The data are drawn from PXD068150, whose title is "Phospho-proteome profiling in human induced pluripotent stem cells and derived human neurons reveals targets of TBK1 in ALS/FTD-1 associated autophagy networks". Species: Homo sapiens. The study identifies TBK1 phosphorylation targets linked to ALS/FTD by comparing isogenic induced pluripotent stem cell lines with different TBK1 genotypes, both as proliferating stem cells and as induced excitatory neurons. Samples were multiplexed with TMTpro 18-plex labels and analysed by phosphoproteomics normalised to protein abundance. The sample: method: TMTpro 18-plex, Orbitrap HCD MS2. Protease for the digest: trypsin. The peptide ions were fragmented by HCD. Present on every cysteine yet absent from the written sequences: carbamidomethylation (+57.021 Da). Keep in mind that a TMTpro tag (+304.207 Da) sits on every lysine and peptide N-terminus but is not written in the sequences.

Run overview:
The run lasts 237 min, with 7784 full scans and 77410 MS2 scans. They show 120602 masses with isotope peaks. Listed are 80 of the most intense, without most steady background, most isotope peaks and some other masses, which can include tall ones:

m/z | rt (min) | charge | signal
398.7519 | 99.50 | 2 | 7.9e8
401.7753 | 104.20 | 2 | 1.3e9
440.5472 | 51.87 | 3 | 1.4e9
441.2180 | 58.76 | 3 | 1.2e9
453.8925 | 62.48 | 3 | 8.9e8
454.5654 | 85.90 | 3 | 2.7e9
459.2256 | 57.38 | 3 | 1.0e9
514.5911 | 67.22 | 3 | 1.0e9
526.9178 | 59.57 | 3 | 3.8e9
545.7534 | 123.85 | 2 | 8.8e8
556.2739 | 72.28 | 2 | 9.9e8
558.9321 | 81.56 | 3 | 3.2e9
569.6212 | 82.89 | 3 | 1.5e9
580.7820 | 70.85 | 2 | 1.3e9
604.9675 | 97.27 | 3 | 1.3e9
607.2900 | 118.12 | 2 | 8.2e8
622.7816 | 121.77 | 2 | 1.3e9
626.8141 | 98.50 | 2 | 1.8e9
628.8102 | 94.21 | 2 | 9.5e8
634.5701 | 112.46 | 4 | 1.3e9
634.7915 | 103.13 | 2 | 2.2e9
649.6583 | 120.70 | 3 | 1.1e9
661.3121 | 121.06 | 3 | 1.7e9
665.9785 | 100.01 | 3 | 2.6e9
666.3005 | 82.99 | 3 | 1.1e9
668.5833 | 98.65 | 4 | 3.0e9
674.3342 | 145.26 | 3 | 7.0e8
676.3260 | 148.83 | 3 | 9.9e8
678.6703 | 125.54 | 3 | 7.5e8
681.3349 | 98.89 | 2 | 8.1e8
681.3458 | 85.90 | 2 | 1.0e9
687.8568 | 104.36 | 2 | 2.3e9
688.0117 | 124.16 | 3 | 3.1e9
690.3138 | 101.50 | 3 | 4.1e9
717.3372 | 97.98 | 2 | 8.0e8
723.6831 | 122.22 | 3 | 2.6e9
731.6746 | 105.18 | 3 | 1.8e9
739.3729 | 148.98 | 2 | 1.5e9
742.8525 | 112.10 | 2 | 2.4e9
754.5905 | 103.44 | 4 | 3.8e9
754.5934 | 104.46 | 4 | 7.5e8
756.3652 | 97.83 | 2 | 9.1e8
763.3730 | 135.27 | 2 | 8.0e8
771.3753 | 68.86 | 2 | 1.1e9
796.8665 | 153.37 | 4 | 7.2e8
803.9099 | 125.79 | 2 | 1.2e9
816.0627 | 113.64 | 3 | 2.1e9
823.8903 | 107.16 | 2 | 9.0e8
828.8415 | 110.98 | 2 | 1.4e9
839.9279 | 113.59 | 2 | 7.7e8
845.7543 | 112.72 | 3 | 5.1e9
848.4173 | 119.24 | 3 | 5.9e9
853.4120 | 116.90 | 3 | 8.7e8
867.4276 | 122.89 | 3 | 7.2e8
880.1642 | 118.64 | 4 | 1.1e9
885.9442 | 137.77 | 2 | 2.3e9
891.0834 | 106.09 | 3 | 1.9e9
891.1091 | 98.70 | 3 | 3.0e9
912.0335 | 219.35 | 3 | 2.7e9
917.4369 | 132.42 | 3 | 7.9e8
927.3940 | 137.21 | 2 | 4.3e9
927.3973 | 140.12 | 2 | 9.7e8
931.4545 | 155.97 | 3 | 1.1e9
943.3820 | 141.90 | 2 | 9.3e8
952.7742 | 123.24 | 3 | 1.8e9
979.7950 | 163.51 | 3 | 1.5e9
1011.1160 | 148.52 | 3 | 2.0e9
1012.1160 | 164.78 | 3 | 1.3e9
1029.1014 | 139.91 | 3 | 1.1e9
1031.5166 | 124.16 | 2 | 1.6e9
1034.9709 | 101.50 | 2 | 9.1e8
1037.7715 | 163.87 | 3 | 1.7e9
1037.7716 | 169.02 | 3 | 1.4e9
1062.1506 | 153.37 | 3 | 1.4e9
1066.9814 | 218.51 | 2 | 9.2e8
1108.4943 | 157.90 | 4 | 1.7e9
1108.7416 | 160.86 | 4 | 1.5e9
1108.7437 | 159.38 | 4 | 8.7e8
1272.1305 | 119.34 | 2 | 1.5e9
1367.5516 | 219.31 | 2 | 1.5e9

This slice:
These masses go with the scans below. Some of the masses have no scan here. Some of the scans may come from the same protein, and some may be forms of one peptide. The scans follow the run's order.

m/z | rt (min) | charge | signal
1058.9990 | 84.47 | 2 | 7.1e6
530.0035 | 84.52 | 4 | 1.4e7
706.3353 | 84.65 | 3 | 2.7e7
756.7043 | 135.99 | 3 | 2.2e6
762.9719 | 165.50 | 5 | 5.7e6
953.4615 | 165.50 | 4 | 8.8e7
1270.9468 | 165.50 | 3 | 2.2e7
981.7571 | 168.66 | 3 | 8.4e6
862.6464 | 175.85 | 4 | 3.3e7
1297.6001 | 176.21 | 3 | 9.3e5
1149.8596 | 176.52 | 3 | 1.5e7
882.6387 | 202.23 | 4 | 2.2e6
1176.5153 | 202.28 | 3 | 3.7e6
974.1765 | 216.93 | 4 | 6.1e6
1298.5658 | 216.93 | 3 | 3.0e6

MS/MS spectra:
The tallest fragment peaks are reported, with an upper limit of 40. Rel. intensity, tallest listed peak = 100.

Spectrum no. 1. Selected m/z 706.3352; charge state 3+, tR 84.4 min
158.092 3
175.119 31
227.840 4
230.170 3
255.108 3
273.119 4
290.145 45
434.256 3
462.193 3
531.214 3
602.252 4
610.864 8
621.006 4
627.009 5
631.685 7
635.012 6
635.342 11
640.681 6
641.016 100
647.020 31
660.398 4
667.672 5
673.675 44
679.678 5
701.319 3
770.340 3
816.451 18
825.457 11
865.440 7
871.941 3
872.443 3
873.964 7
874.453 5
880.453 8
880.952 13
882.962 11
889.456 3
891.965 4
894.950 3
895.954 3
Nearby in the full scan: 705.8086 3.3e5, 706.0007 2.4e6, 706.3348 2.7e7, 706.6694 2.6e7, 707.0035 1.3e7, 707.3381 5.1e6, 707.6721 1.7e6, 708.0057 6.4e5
Best hit: EKRES[Phospho]VAS[Phospho]GDDR
Est. probability: 0.99
Protein: Microtubule-associated protein 1B (MAP1B, P46821)
Fragment ions: {"y_1": 175.119, "y_2": 290.145, "y_4": 462.193, "b_1": 434.256, "y_1-17": 158.092, "y_2-17": 273.119, "y_5-98": 531.214, "y_6-98": 602.252, "y_7-98": 701.319, "b_5-98^2+": 610.864, "b_6-98^2+": 660.398, "b_10-98^2+": 865.440, "parent-98^3+": 673.675}

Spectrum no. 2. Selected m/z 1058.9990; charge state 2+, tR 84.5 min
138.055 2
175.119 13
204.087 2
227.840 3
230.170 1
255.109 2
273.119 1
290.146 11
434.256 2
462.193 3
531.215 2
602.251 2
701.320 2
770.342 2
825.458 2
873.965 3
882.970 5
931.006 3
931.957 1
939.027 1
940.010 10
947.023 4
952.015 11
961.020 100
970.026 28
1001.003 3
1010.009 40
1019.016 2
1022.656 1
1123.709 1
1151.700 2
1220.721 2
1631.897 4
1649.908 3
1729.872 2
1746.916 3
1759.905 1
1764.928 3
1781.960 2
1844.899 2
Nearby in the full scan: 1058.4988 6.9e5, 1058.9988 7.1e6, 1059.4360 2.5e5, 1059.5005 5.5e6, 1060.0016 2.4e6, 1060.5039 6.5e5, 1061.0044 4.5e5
The same neutral mass as scan 1, at another charge and at about the same time. The peaks in common include that scan's b_1, y_1, y_2 and y_4.
Best hit: EKRES[Phospho]VAS[Phospho]GDDR
Est. probability: 0.99
Protein: Microtubule-associated protein 1B (MAP1B, P46821)
Fragment ions: {"y_1": 175.119, "y_2": 290.146, "y_4": 462.193, "b_1": 434.256, "b_3": 1022.656, "b_4": 1151.700, "y_2-17": 273.119, "y_5-98": 531.215, "y_6-98": 602.251, "y_7-98": 701.320, "b_5-98": 1220.721, "b_10-98": 1729.872, "b_11-98": 1844.899, "a_4": 1123.709, "parent-98^2+": 1010.009}

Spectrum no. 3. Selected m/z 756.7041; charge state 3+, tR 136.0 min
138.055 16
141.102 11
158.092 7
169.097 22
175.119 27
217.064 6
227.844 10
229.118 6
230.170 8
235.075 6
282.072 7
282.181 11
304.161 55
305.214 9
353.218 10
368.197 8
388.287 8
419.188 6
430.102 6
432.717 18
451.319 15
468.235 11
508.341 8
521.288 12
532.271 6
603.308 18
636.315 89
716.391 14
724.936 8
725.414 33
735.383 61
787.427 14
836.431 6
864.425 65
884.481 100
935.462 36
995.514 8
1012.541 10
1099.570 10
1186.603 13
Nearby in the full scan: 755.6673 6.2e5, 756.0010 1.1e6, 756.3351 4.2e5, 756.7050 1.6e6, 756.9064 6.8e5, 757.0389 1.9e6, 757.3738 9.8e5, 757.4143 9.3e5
Best hit: TDDVEAM[Oxidation]SSQPALALDER
Est. probability: 0.99
Protein: Microtubule-associated protein 1B (MAP1B, P46821)
Fragment ions: {"y_1": 175.119, "y_2": 304.161, "y_3": 419.188, "y_4": 532.271, "y_5": 603.308, "y_6": 716.391, "y_7": 787.427, "y_8": 884.481, "y_9": 1012.541, "y_10": 1099.570, "y_11": 1186.603, "b_2": 521.288, "b_3": 636.315, "b_4": 735.383, "b_5": 864.425, "b_6": 935.462, "y_1-17": 158.092, "y_9-17": 995.514, "a_5": 836.431, "internal PA-28": 141.102, "internal PA": 169.097, "internal M[Oxidation]S-18": 217.064, "internal VE": 229.118, "internal M[Oxidation]S": 235.075, "internal PAL": 282.181, "internal PALA": 353.218, "intact tag": 305.214}

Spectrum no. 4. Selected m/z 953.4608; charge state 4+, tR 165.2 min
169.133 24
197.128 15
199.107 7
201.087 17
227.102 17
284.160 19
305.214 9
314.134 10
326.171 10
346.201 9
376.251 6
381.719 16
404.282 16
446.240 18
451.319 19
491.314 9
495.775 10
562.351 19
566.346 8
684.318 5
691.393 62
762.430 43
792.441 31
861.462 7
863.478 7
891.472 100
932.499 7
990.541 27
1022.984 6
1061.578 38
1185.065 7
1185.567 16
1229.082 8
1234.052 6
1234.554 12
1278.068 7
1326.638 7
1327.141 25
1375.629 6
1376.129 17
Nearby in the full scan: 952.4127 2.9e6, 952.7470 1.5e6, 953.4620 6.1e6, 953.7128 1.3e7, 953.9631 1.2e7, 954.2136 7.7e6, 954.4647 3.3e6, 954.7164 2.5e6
Best hit: VSAEAEVAPVSPEVTQEVVEEHCAS[Phospho]PEDK
Est. probability: 0.99
Protein: Microtubule-associated protein 1B (MAP1B, P46821)
Fragment ions: {"y_1": 451.319, "y_2": 566.346, "y_4": 792.441, "y_18^2+": 1234.052, "y_21^2+": 1375.629, "b_1": 404.282, "b_2": 491.314, "b_3": 562.351, "b_4": 691.393, "b_5": 762.430, "b_6": 891.472, "b_7": 990.541, "b_8": 1061.578, "y_5-98": 861.462, "y_6-98": 932.499, "y_18-98^2+": 1185.065, "y_21-98^2+": 1326.638, "a_6": 863.478, "internal PV-28": 169.133, "internal PV": 197.128, "internal PE-28": 199.107, "internal AE": 201.087, "internal PE": 227.102, "internal PVS": 284.160, "internal SPE": 314.134, "internal PEV": 326.171, "internal PEVTQE": 684.318, "intact tag": 305.214, "y_18-98^2+ isotope": 1185.567, "y_18^2+ isotope": 1234.554, "y_21^2+ isotope": 1376.129}

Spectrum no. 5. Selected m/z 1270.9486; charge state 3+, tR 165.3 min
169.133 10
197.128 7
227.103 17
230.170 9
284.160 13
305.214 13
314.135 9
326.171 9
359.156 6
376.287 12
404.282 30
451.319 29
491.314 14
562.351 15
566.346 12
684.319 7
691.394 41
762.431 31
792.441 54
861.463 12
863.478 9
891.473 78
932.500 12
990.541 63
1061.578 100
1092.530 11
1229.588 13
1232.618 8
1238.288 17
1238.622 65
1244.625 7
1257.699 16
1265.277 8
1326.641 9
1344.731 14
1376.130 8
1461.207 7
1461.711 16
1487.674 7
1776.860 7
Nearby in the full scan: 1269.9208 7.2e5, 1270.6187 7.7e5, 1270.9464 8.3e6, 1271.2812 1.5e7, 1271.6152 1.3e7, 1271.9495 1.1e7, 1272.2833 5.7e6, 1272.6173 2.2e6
Same neutral mass as scan 4, at another charge and at about the same time. Shared peaks include scan 4's b_4, b_5, b_6, b_7, b_8, y_1, y_2 and y_4.
Best hit: VSAEAEVAPVSPEVTQEVVEEHCAS[Phospho]PEDK
Est. probability: 0.99
Protein: Microtubule-associated protein 1B (MAP1B, P46821)
Fragment ions: {"y_1": 451.319, "y_2": 566.346, "y_4": 792.441, "b_1": 404.282, "b_2": 491.314, "b_3": 562.351, "b_4": 691.394, "b_5": 762.431, "b_6": 891.473, "b_7": 990.541, "b_8": 1061.578, "b_10": 1257.699, "b_11": 1344.731, "y_5-98": 861.463, "y_6-98": 932.500, "y_7-98": 1092.530, "y_8-98": 1229.588, "y_10-98": 1487.674, "y_21-98^2+": 1326.641, "b_25-98^2+": 1461.207, "a_1": 376.287, "a_6": 863.478, "parent-98^3+": 1238.288, "parent-17^3+": 1265.277, "internal PV-28": 169.133, "internal PV": 197.128, "internal PE": 227.103, "internal PVS": 284.160, "internal SPE": 314.135, "internal PEV": 326.171, "internal TQE": 359.156, "internal PEVTQE": 684.319, "intact tag": 305.214, "parent-98^3+ isotope": 1238.622, "b_25-98^2+ isotope": 1461.711}

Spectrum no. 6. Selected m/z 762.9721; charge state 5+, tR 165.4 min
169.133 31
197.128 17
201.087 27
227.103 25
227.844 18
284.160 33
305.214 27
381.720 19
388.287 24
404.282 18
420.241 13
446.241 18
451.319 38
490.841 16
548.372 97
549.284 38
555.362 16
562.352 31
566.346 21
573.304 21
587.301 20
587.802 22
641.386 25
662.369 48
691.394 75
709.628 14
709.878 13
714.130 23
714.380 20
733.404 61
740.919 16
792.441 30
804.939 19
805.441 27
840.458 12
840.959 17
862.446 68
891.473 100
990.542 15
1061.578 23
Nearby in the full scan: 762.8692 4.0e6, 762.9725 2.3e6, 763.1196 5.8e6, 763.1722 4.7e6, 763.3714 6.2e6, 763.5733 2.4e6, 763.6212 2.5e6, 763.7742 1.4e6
Same neutral mass as scan 5, at another charge and at about the same time. Recurring here: that scan's b_3, b_4, b_6, b_7, b_8, y_1, y_2 and y_4.
Best hit: VSAEAEVAPVSPEVTQEVVEEHCAS[Phospho]PEDK
Est. probability: 0.55
Other candidates: VSAEAEVAPVS[Phospho]PEVTQEVVEEHCASPEDK (prob. 0.30)
Protein: Microtubule-associated protein 1B (MAP1B, P46821)
Fragment ions for the leading candidate: {"y_1": 451.319, "y_2": 566.346, "y_4": 792.441, "b_1": 404.282, "b_3": 562.352, "b_4": 691.394, "b_6": 891.473, "b_7": 990.542, "b_8": 1061.578, "internal PVS": 284.160, "intact tag": 305.214}

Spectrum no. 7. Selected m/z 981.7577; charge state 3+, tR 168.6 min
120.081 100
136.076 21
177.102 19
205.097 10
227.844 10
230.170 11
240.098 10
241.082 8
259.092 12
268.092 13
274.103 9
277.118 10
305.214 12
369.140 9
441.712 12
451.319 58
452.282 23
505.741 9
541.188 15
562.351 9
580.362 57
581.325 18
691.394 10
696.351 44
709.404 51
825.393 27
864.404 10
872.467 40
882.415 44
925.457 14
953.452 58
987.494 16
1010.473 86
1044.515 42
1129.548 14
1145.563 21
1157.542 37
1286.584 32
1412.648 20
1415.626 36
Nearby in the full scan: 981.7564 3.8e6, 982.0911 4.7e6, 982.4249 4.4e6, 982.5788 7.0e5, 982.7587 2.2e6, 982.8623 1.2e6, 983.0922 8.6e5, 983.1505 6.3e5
Best hit: FEDEGAGFEESS[Phospho]ETGDYEEK
Est. probability: 0.75
Other candidates: FEDEGAGFEES[Phospho]SETGDYEEK (prob. 0.20)
Protein: Microtubule-associated protein 1B (MAP1B, P46821)
Fragment ions for the leading candidate: {"y_1": 451.319, "y_2": 580.362, "y_3": 709.404, "y_4": 872.467, "y_5": 987.494, "y_6": 1044.515, "y_7": 1145.563, "b_1": 452.282, "b_2": 581.325, "b_3": 696.351, "b_4": 825.393, "b_5": 882.415, "b_6": 953.452, "b_7": 1010.473, "b_8": 1157.542, "b_9": 1286.584, "b_10": 1415.626, "y_2-18": 562.351, "y_3-18": 691.394, "b_5-18": 864.404, "a_6": 925.457, "a_8": 1129.548, "internal GF-28": 177.102, "internal GF": 205.097, "internal EE-18": 241.082, "internal EE": 259.092, "internal TGD": 274.103, "internal FE": 277.118, "imm(F)": 120.081, "imm(Y)": 136.076, "intact tag": 305.214}

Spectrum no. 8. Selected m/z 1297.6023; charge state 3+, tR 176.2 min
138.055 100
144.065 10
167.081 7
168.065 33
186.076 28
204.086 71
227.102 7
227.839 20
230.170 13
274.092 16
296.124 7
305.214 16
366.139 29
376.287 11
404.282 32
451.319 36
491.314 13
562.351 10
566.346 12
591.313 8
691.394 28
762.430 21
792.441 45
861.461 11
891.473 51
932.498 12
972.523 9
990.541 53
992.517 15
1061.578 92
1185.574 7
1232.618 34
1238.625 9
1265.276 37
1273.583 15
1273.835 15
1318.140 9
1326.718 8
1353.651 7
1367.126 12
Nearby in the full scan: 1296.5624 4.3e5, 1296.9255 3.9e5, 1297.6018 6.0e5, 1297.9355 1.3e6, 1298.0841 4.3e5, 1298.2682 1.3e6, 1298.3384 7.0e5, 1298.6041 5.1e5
Relative to scan 5, the neutral mass is about 79.96 Da heavier. The peaks in common include scan 5's b_4, b_5, b_6, b_7, b_8, y_1, y_2 and y_4.
Best hit: VSAEAEVAPVS[Phospho]PEVTQEVVEEHCAS[Phospho]PEDK
Est. probability: 0.90
Other candidates: VSAEAEVAPVSPEVT[Phospho]QEVVEEHCAS[Phospho]PEDK (prob. 0.05)
Protein: Microtubule-associated protein 1B (MAP1B, P46821)
Fragment ions for the leading candidate: {"y_1": 451.319, "y_2": 566.346, "y_4": 792.441, "b_1": 404.282, "b_2": 491.314, "b_3": 562.351, "b_4": 691.394, "b_5": 762.430, "b_6": 891.473, "b_7": 990.541, "b_8": 1061.578, "y_5-98": 861.461, "y_6-98": 932.498, "b_7-18": 972.523, "b_11-98": 1326.718, "a_1": 376.287, "internal PE": 227.102, "intact tag": 305.214}

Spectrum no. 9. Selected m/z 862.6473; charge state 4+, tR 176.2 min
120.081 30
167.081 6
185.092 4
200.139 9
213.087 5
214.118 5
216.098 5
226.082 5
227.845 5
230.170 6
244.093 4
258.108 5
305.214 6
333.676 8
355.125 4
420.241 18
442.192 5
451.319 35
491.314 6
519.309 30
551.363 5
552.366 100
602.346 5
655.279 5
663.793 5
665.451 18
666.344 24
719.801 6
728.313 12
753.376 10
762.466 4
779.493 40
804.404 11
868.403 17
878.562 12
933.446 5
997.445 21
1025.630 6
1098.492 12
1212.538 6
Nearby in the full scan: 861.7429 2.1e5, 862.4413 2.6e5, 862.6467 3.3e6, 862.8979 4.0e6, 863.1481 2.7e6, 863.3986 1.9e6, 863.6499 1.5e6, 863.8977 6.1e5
Best hit: DVM[Oxidation]SDETNNEETES[Phospho]PSQEFVNITK
Est. probability: 0.75
Other candidates: DVM[Oxidation]SDETNNEETESPS[Phospho]QEFVNITK (prob. 0.15); DVM[Oxidation]SDETNNEET[Phospho]ESPSQEFVNITK (prob. 0.10)
Protein: Microtubule-associated protein 1B (MAP1B, P46821)
Fragment ions for the leading candidate: {"y_1": 451.319, "y_2": 552.366, "y_3": 665.451, "y_4": 779.493, "y_5": 878.562, "y_6": 1025.630, "b_1": 420.241, "b_2": 519.309, "b_3": 666.344, "b_4": 753.376, "b_5": 868.403, "b_6": 997.445, "b_7": 1098.492, "b_8": 1212.538, "y_4-17": 762.466, "b_3-64": 602.346, "b_5-64": 804.404, "b_6-64": 933.446, "a_2": 491.314, "internal PS-18": 167.081, "internal PS": 185.092, "internal VN": 214.118, "internal TN": 216.098, "internal NE-18": 226.082, "internal NE": 244.093, "internal QE": 258.108, "internal PSQE": 442.192, "imm(F)": 120.081, "intact tag": 305.214}

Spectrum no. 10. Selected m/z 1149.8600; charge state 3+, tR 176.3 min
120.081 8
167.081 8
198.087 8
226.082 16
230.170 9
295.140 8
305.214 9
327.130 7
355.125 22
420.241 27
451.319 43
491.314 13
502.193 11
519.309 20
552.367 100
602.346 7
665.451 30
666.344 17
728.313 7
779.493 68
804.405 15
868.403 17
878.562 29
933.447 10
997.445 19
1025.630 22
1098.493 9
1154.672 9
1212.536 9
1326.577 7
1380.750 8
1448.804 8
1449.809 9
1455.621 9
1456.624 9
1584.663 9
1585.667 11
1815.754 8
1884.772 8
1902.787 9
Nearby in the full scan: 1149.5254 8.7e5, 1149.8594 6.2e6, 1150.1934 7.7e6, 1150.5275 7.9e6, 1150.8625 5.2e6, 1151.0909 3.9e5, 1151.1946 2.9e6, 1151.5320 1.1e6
Best hit: DVM[Oxidation]SDETNNEETES[Phospho]PSQEFVNITK
Est. probability: 0.60
Other candidates: DVM[Oxidation]SDETNNEETESPS[Phospho]QEFVNITK (prob. 0.30); DVM[Oxidation]SDETNNEET[Phospho]ESPSQEFVNITK (prob. 0.05)
Protein: Microtubule-associated protein 1B (MAP1B, P46821)
Fragment ions for the leading candidate: {"y_1": 451.319, "y_2": 552.367, "y_3": 665.451, "y_4": 779.493, "y_5": 878.562, "y_6": 1025.630, "y_7": 1154.672, "b_1": 420.241, "b_2": 519.309, "b_3": 666.344, "b_5": 868.403, "b_6": 997.445, "b_7": 1098.493, "b_8": 1212.536, "b_9": 1326.577, "b_10": 1455.621, "b_11": 1584.663, "y_10-18": 1448.804, "y_22-17^2+": 1456.624, "b_3-64": 602.346, "b_5-64": 804.405, "b_6-64": 933.447, "a_2": 491.314, "imm(F)": 120.081, "intact tag": 305.214, "y_10-18 isotope": 1449.809, "b_11 isotope": 1585.667}

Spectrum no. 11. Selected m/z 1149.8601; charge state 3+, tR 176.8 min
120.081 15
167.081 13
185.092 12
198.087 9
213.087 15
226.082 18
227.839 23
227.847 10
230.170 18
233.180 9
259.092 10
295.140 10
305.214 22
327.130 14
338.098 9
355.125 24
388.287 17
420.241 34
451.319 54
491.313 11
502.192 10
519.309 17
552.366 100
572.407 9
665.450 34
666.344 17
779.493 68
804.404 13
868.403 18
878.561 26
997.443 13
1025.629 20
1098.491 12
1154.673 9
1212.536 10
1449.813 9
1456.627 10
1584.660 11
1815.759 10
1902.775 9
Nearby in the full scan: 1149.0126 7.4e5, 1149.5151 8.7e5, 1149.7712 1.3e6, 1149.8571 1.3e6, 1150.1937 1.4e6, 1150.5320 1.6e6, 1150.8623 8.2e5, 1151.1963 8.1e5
Best hit: DVM[Oxidation]SDETNNEETES[Phospho]PSQEFVNITK
Est. probability: 0.75
Other candidates: DVM[Oxidation]SDETNNEETESPS[Phospho]QEFVNITK (prob. 0.15); DVM[Oxidation]SDETNNEET[Phospho]ESPSQEFVNITK (prob. 0.05)
Protein: Microtubule-associated protein 1B (MAP1B, P46821)
Fragment ions for the leading candidate: {"y_1": 451.319, "y_2": 552.366, "y_3": 665.450, "y_4": 779.493, "y_5": 878.561, "y_6": 1025.629, "y_7": 1154.673, "b_1": 420.241, "b_2": 519.309, "b_3": 666.344, "b_5": 868.403, "b_6": 997.443, "b_7": 1098.491, "b_8": 1212.536, "b_11": 1584.660, "y_22-17^2+": 1456.627, "b_5-64": 804.404, "a_2": 491.313, "internal PS-18": 167.081, "internal PS": 185.092, "internal EE": 259.092, "imm(F)": 120.081, "intact tag": 305.214}

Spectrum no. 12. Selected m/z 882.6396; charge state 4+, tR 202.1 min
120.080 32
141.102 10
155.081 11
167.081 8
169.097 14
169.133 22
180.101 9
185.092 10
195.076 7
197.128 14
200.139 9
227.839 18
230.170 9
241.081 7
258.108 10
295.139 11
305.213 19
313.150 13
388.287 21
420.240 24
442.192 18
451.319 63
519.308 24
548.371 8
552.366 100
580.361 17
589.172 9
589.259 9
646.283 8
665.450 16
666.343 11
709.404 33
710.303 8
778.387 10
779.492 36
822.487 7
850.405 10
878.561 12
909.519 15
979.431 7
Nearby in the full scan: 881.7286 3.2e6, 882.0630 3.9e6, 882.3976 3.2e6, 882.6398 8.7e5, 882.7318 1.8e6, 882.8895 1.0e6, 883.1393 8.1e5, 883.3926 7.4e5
Best hit: DVM[Oxidation]S[Phospho]DETNNEETES[Phospho]PSQEFVNITK
Est. probability: 0.55
Other candidates: DVM[Oxidation]S[Phospho]DETNNEETESPS[Phospho]QEFVNITK (prob. 0.10); DVM[Oxidation]S[Phospho]DET[Phospho]NNEETESPSQEFVNITK (prob. 0.10); DVM[Oxidation]S[Phospho]DETNNEET[Phospho]ESPSQEFVNITK (prob. 0.05)
Protein: Microtubule-associated protein 1B (MAP1B, P46821)
Fragment ions for the leading candidate: {"y_1": 451.319, "y_2": 552.366, "y_3": 665.450, "y_4": 779.492, "y_5": 878.561, "b_1": 420.240, "b_2": 519.308, "b_3": 666.343, "b_6-98": 979.431, "internal PS-18": 167.081, "internal PS": 185.092, "internal QE": 258.108, "internal PSQ-18": 295.139, "internal PSQ": 313.150, "internal PSQE": 442.192, "internal PSQEF": 589.259, "imm(F)": 120.080, "intact tag": 305.213}

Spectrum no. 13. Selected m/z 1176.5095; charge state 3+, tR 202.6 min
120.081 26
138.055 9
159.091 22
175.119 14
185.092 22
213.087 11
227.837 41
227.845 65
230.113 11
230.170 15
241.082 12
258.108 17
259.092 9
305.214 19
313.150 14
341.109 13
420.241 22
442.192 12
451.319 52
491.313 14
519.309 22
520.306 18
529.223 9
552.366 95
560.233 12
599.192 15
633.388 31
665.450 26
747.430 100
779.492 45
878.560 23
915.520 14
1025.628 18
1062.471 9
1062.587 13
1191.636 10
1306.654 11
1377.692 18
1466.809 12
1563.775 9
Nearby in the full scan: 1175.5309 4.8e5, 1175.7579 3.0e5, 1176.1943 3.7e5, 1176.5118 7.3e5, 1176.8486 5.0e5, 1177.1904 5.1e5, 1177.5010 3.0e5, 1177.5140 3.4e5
Best hit: DVM[Oxidation]S[Phospho]DETNNEETES[Phospho]PSQEFVNITK
Est. probability: 0.45
Other candidates: DVM[Oxidation]SDET[Phospho]NNEETES[Phospho]PSQEFVNITK (prob. 0.15); DVM[Oxidation]S[Phospho]DET[Phospho]NNEETESPSQEFVNITK (prob. 0.10); DVM[Oxidation]S[Phospho]DETNNEET[Phospho]ESPSQEFVNITK (prob. 0.05)
Protein: Microtubule-associated protein 1B (MAP1B, P46821), if the peptide is right
Fragment ions for the leading candidate: {"y_1": 451.319, "y_2": 552.366, "y_3": 665.450, "y_4": 779.492, "y_5": 878.560, "y_6": 1025.628, "y_10": 1466.809, "b_1": 420.241, "b_2": 519.309, "a_2": 491.313, "internal PSQ": 313.150, "internal PSQE": 442.192, "imm(F)": 120.081, "intact tag": 305.214}

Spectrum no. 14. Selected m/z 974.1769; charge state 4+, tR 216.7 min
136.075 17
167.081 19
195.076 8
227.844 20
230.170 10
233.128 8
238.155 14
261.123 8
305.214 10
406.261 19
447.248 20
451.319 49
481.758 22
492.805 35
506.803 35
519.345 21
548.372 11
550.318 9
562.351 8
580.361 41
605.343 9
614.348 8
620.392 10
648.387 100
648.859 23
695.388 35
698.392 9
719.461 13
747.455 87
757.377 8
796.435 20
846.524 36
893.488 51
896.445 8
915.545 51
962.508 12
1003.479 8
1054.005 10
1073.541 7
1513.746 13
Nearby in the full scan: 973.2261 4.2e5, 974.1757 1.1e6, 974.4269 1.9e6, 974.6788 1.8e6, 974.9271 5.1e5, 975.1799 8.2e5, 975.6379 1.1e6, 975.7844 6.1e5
Best hit: TLEVVS[Phospho]PSQS[Phospho]VTGSAGHT[Phospho]PYYQS[Phospho]PTDEK
Est. probability: 0.40
Other candidates: TLEVVS[Phospho]PSQS[Phospho]VTGS[Phospho]AGHTPYYQS[Phospho]PTDEK (prob. 0.25); TLEVVS[Phospho]PSQS[Phospho]VT[Phospho]GSAGHTPYYQS[Phospho]PTDEK (prob. 0.15)
Protein: Microtubule-associated protein 1B (MAP1B, P46821), if the peptide is right
Fragment ions for the leading candidate: {"y_1": 451.319, "y_2": 580.361, "y_3": 695.388, "y_4": 796.435, "y_5": 893.488, "y_5^2+": 447.248, "b_1": 406.261, "b_2": 519.345, "b_3": 648.387, "b_4": 747.455, "b_5": 846.524, "y_2-18": 562.351, "y_6-98": 962.508, "y_6-98^2+": 481.758, "y_10-98": 1513.746, "y_10-98^2+": 757.377, "b_6-98": 915.545, "a_3": 620.392, "a_4": 719.461, "internal PY-28": 233.128, "internal PY": 261.123, "imm(Y)": 136.075, "intact tag": 305.214}

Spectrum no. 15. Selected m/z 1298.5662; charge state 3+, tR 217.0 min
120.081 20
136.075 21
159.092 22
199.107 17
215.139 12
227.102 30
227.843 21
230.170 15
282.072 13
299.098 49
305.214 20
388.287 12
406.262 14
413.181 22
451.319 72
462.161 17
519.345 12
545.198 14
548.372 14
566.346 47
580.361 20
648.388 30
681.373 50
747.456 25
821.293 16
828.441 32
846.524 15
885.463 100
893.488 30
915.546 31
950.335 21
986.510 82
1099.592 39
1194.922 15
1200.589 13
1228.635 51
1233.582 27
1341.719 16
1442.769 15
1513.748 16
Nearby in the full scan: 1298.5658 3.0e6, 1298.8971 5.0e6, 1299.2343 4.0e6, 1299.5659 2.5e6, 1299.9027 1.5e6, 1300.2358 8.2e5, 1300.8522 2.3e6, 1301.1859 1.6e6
Best hit: TLEVVS[Phospho]PS[Phospho]QSVTGSAGHT[Phospho]PYYQS[Phospho]PTDEK
Est. probability: 0.25
Other candidates: TLEVVS[Phospho]PSQS[Phospho]VTGSAGHT[Phospho]PYYQS[Phospho]PTDEK (prob. 0.20); TLEVVS[Phospho]PS[Phospho]QS[Phospho]VTGSAGHTPYYQS[Phospho]PTDEK (prob. 0.10); TLEVVS[Phospho]PS[Phospho]QSVTGS[Phospho]AGHTPYYQS[Phospho]PTDEK (prob. 0.10)
Protein: Microtubule-associated protein 1B (MAP1B, P46821), if the peptide is right
Fragment ions for the leading candidate: {"y_1": 451.319, "y_2": 580.361, "y_5": 893.488, "b_1": 406.262, "b_2": 519.345, "b_3": 648.388, "b_4": 747.456, "b_5": 846.524, "y_10-98": 1513.748, "b_6-98": 915.546, "imm(Y)": 136.075, "intact tag": 305.214}

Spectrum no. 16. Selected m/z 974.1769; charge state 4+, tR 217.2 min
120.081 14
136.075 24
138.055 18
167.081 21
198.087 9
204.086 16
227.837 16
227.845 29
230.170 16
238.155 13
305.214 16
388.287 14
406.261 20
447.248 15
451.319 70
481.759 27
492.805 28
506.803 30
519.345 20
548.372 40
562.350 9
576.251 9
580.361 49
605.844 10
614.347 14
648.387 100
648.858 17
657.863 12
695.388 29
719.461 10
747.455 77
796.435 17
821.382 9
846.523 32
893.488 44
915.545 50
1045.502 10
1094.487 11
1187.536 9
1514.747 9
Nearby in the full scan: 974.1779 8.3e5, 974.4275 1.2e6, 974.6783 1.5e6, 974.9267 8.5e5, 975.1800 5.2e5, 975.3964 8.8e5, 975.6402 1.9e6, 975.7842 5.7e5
Best hit: TLEVVS[Phospho]PSQSVT[Phospho]GS[Phospho]AGHT[Phospho]PYYQSPTDEK
Est. probability: 0.65
Other candidates: TLEVVS[Phospho]PSQS[Phospho]VTGS[Phospho]AGHT[Phospho]PYYQSPTDEK (prob. 0.10); TLEVVS[Phospho]PSQS[Phospho]VT[Phospho]GSAGHT[Phospho]PYYQSPTDEK (prob. 0.05)
Protein: Microtubule-associated protein 1B (MAP1B, P46821), if the peptide is right
Fragment ions for the leading candidate: {"y_1": 451.319, "y_2": 580.361, "y_3": 695.388, "y_4": 796.435, "y_5": 893.488, "y_5^2+": 447.248, "b_1": 406.261, "b_2": 519.345, "b_3": 648.387, "b_4": 747.455, "b_5": 846.523, "y_2-18": 562.350, "y_6-18^2+": 481.759, "b_6-98": 915.545, "a_4": 719.461, "imm(Y)": 136.075, "intact tag": 305.214}

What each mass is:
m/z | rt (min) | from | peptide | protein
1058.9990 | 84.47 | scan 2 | EKRES[Phospho]VAS[Phospho]GDDR | MAP1B
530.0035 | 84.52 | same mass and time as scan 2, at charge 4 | EKRES[Phospho]VAS[Phospho]GDDR | MAP1B
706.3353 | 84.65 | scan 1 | EKRES[Phospho]VAS[Phospho]GDDR | MAP1B
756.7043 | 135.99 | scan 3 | TDDVEAM[Oxidation]SSQPALALDER | MAP1B
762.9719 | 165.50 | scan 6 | VSAEAEVAPVSPEVTQEVVEEHCAS[Phospho]PEDK (site uncertain) | MAP1B
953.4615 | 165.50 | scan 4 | VSAEAEVAPVSPEVTQEVVEEHCAS[Phospho]PEDK | MAP1B
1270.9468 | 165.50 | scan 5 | VSAEAEVAPVSPEVTQEVVEEHCAS[Phospho]PEDK | MAP1B
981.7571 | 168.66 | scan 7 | FEDEGAGFEESS[Phospho]ETGDYEEK (site uncertain) | MAP1B
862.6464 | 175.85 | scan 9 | DVM[Oxidation]SDETNNEETES[Phospho]PSQEFVNITK (site uncertain) | MAP1B
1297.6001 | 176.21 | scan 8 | VSAEAEVAPVS[Phospho]PEVTQEVVEEHCAS[Phospho]PEDK (site uncertain) | MAP1B
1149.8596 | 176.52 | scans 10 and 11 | DVM[Oxidation]SDETNNEETES[Phospho]PSQEFVNITK (site uncertain) | MAP1B
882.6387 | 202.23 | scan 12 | DVM[Oxidation]S[Phospho]DETNNEETES[Phospho]PSQEFVNITK (site uncertain) | MAP1B
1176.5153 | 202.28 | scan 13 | DVM[Oxidation]S[Phospho]DETNNEETES[Phospho]PSQEFVNITK (only a guess) | MAP1B, if the peptide is right
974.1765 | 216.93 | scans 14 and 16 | TLEVVS[Phospho]PSQSVT[Phospho]GS[Phospho]AGHT[Phospho]PYYQSPTDEK (uncertain) | MAP1B, if the peptide is right
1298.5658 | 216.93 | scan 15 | TLEVVS[Phospho]PS[Phospho]QSVTGSAGHT[Phospho]PYYQS[Phospho]PTDEK (only a guess) | MAP1B, if the peptide is right

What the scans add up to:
- Scans 1, 2, 3, 4, 5, 6, 7, 8, 9, 10, 11 and 12: 5 peptides of Microtubule-associated protein 1B (MAP1B, P46821). These scans cover residues 926-945, 988-999, 1141-1164, 1288-1316 and 1478-1495 of its 2468 residues. Scans 13, 14, 15 and 16 may belong here too.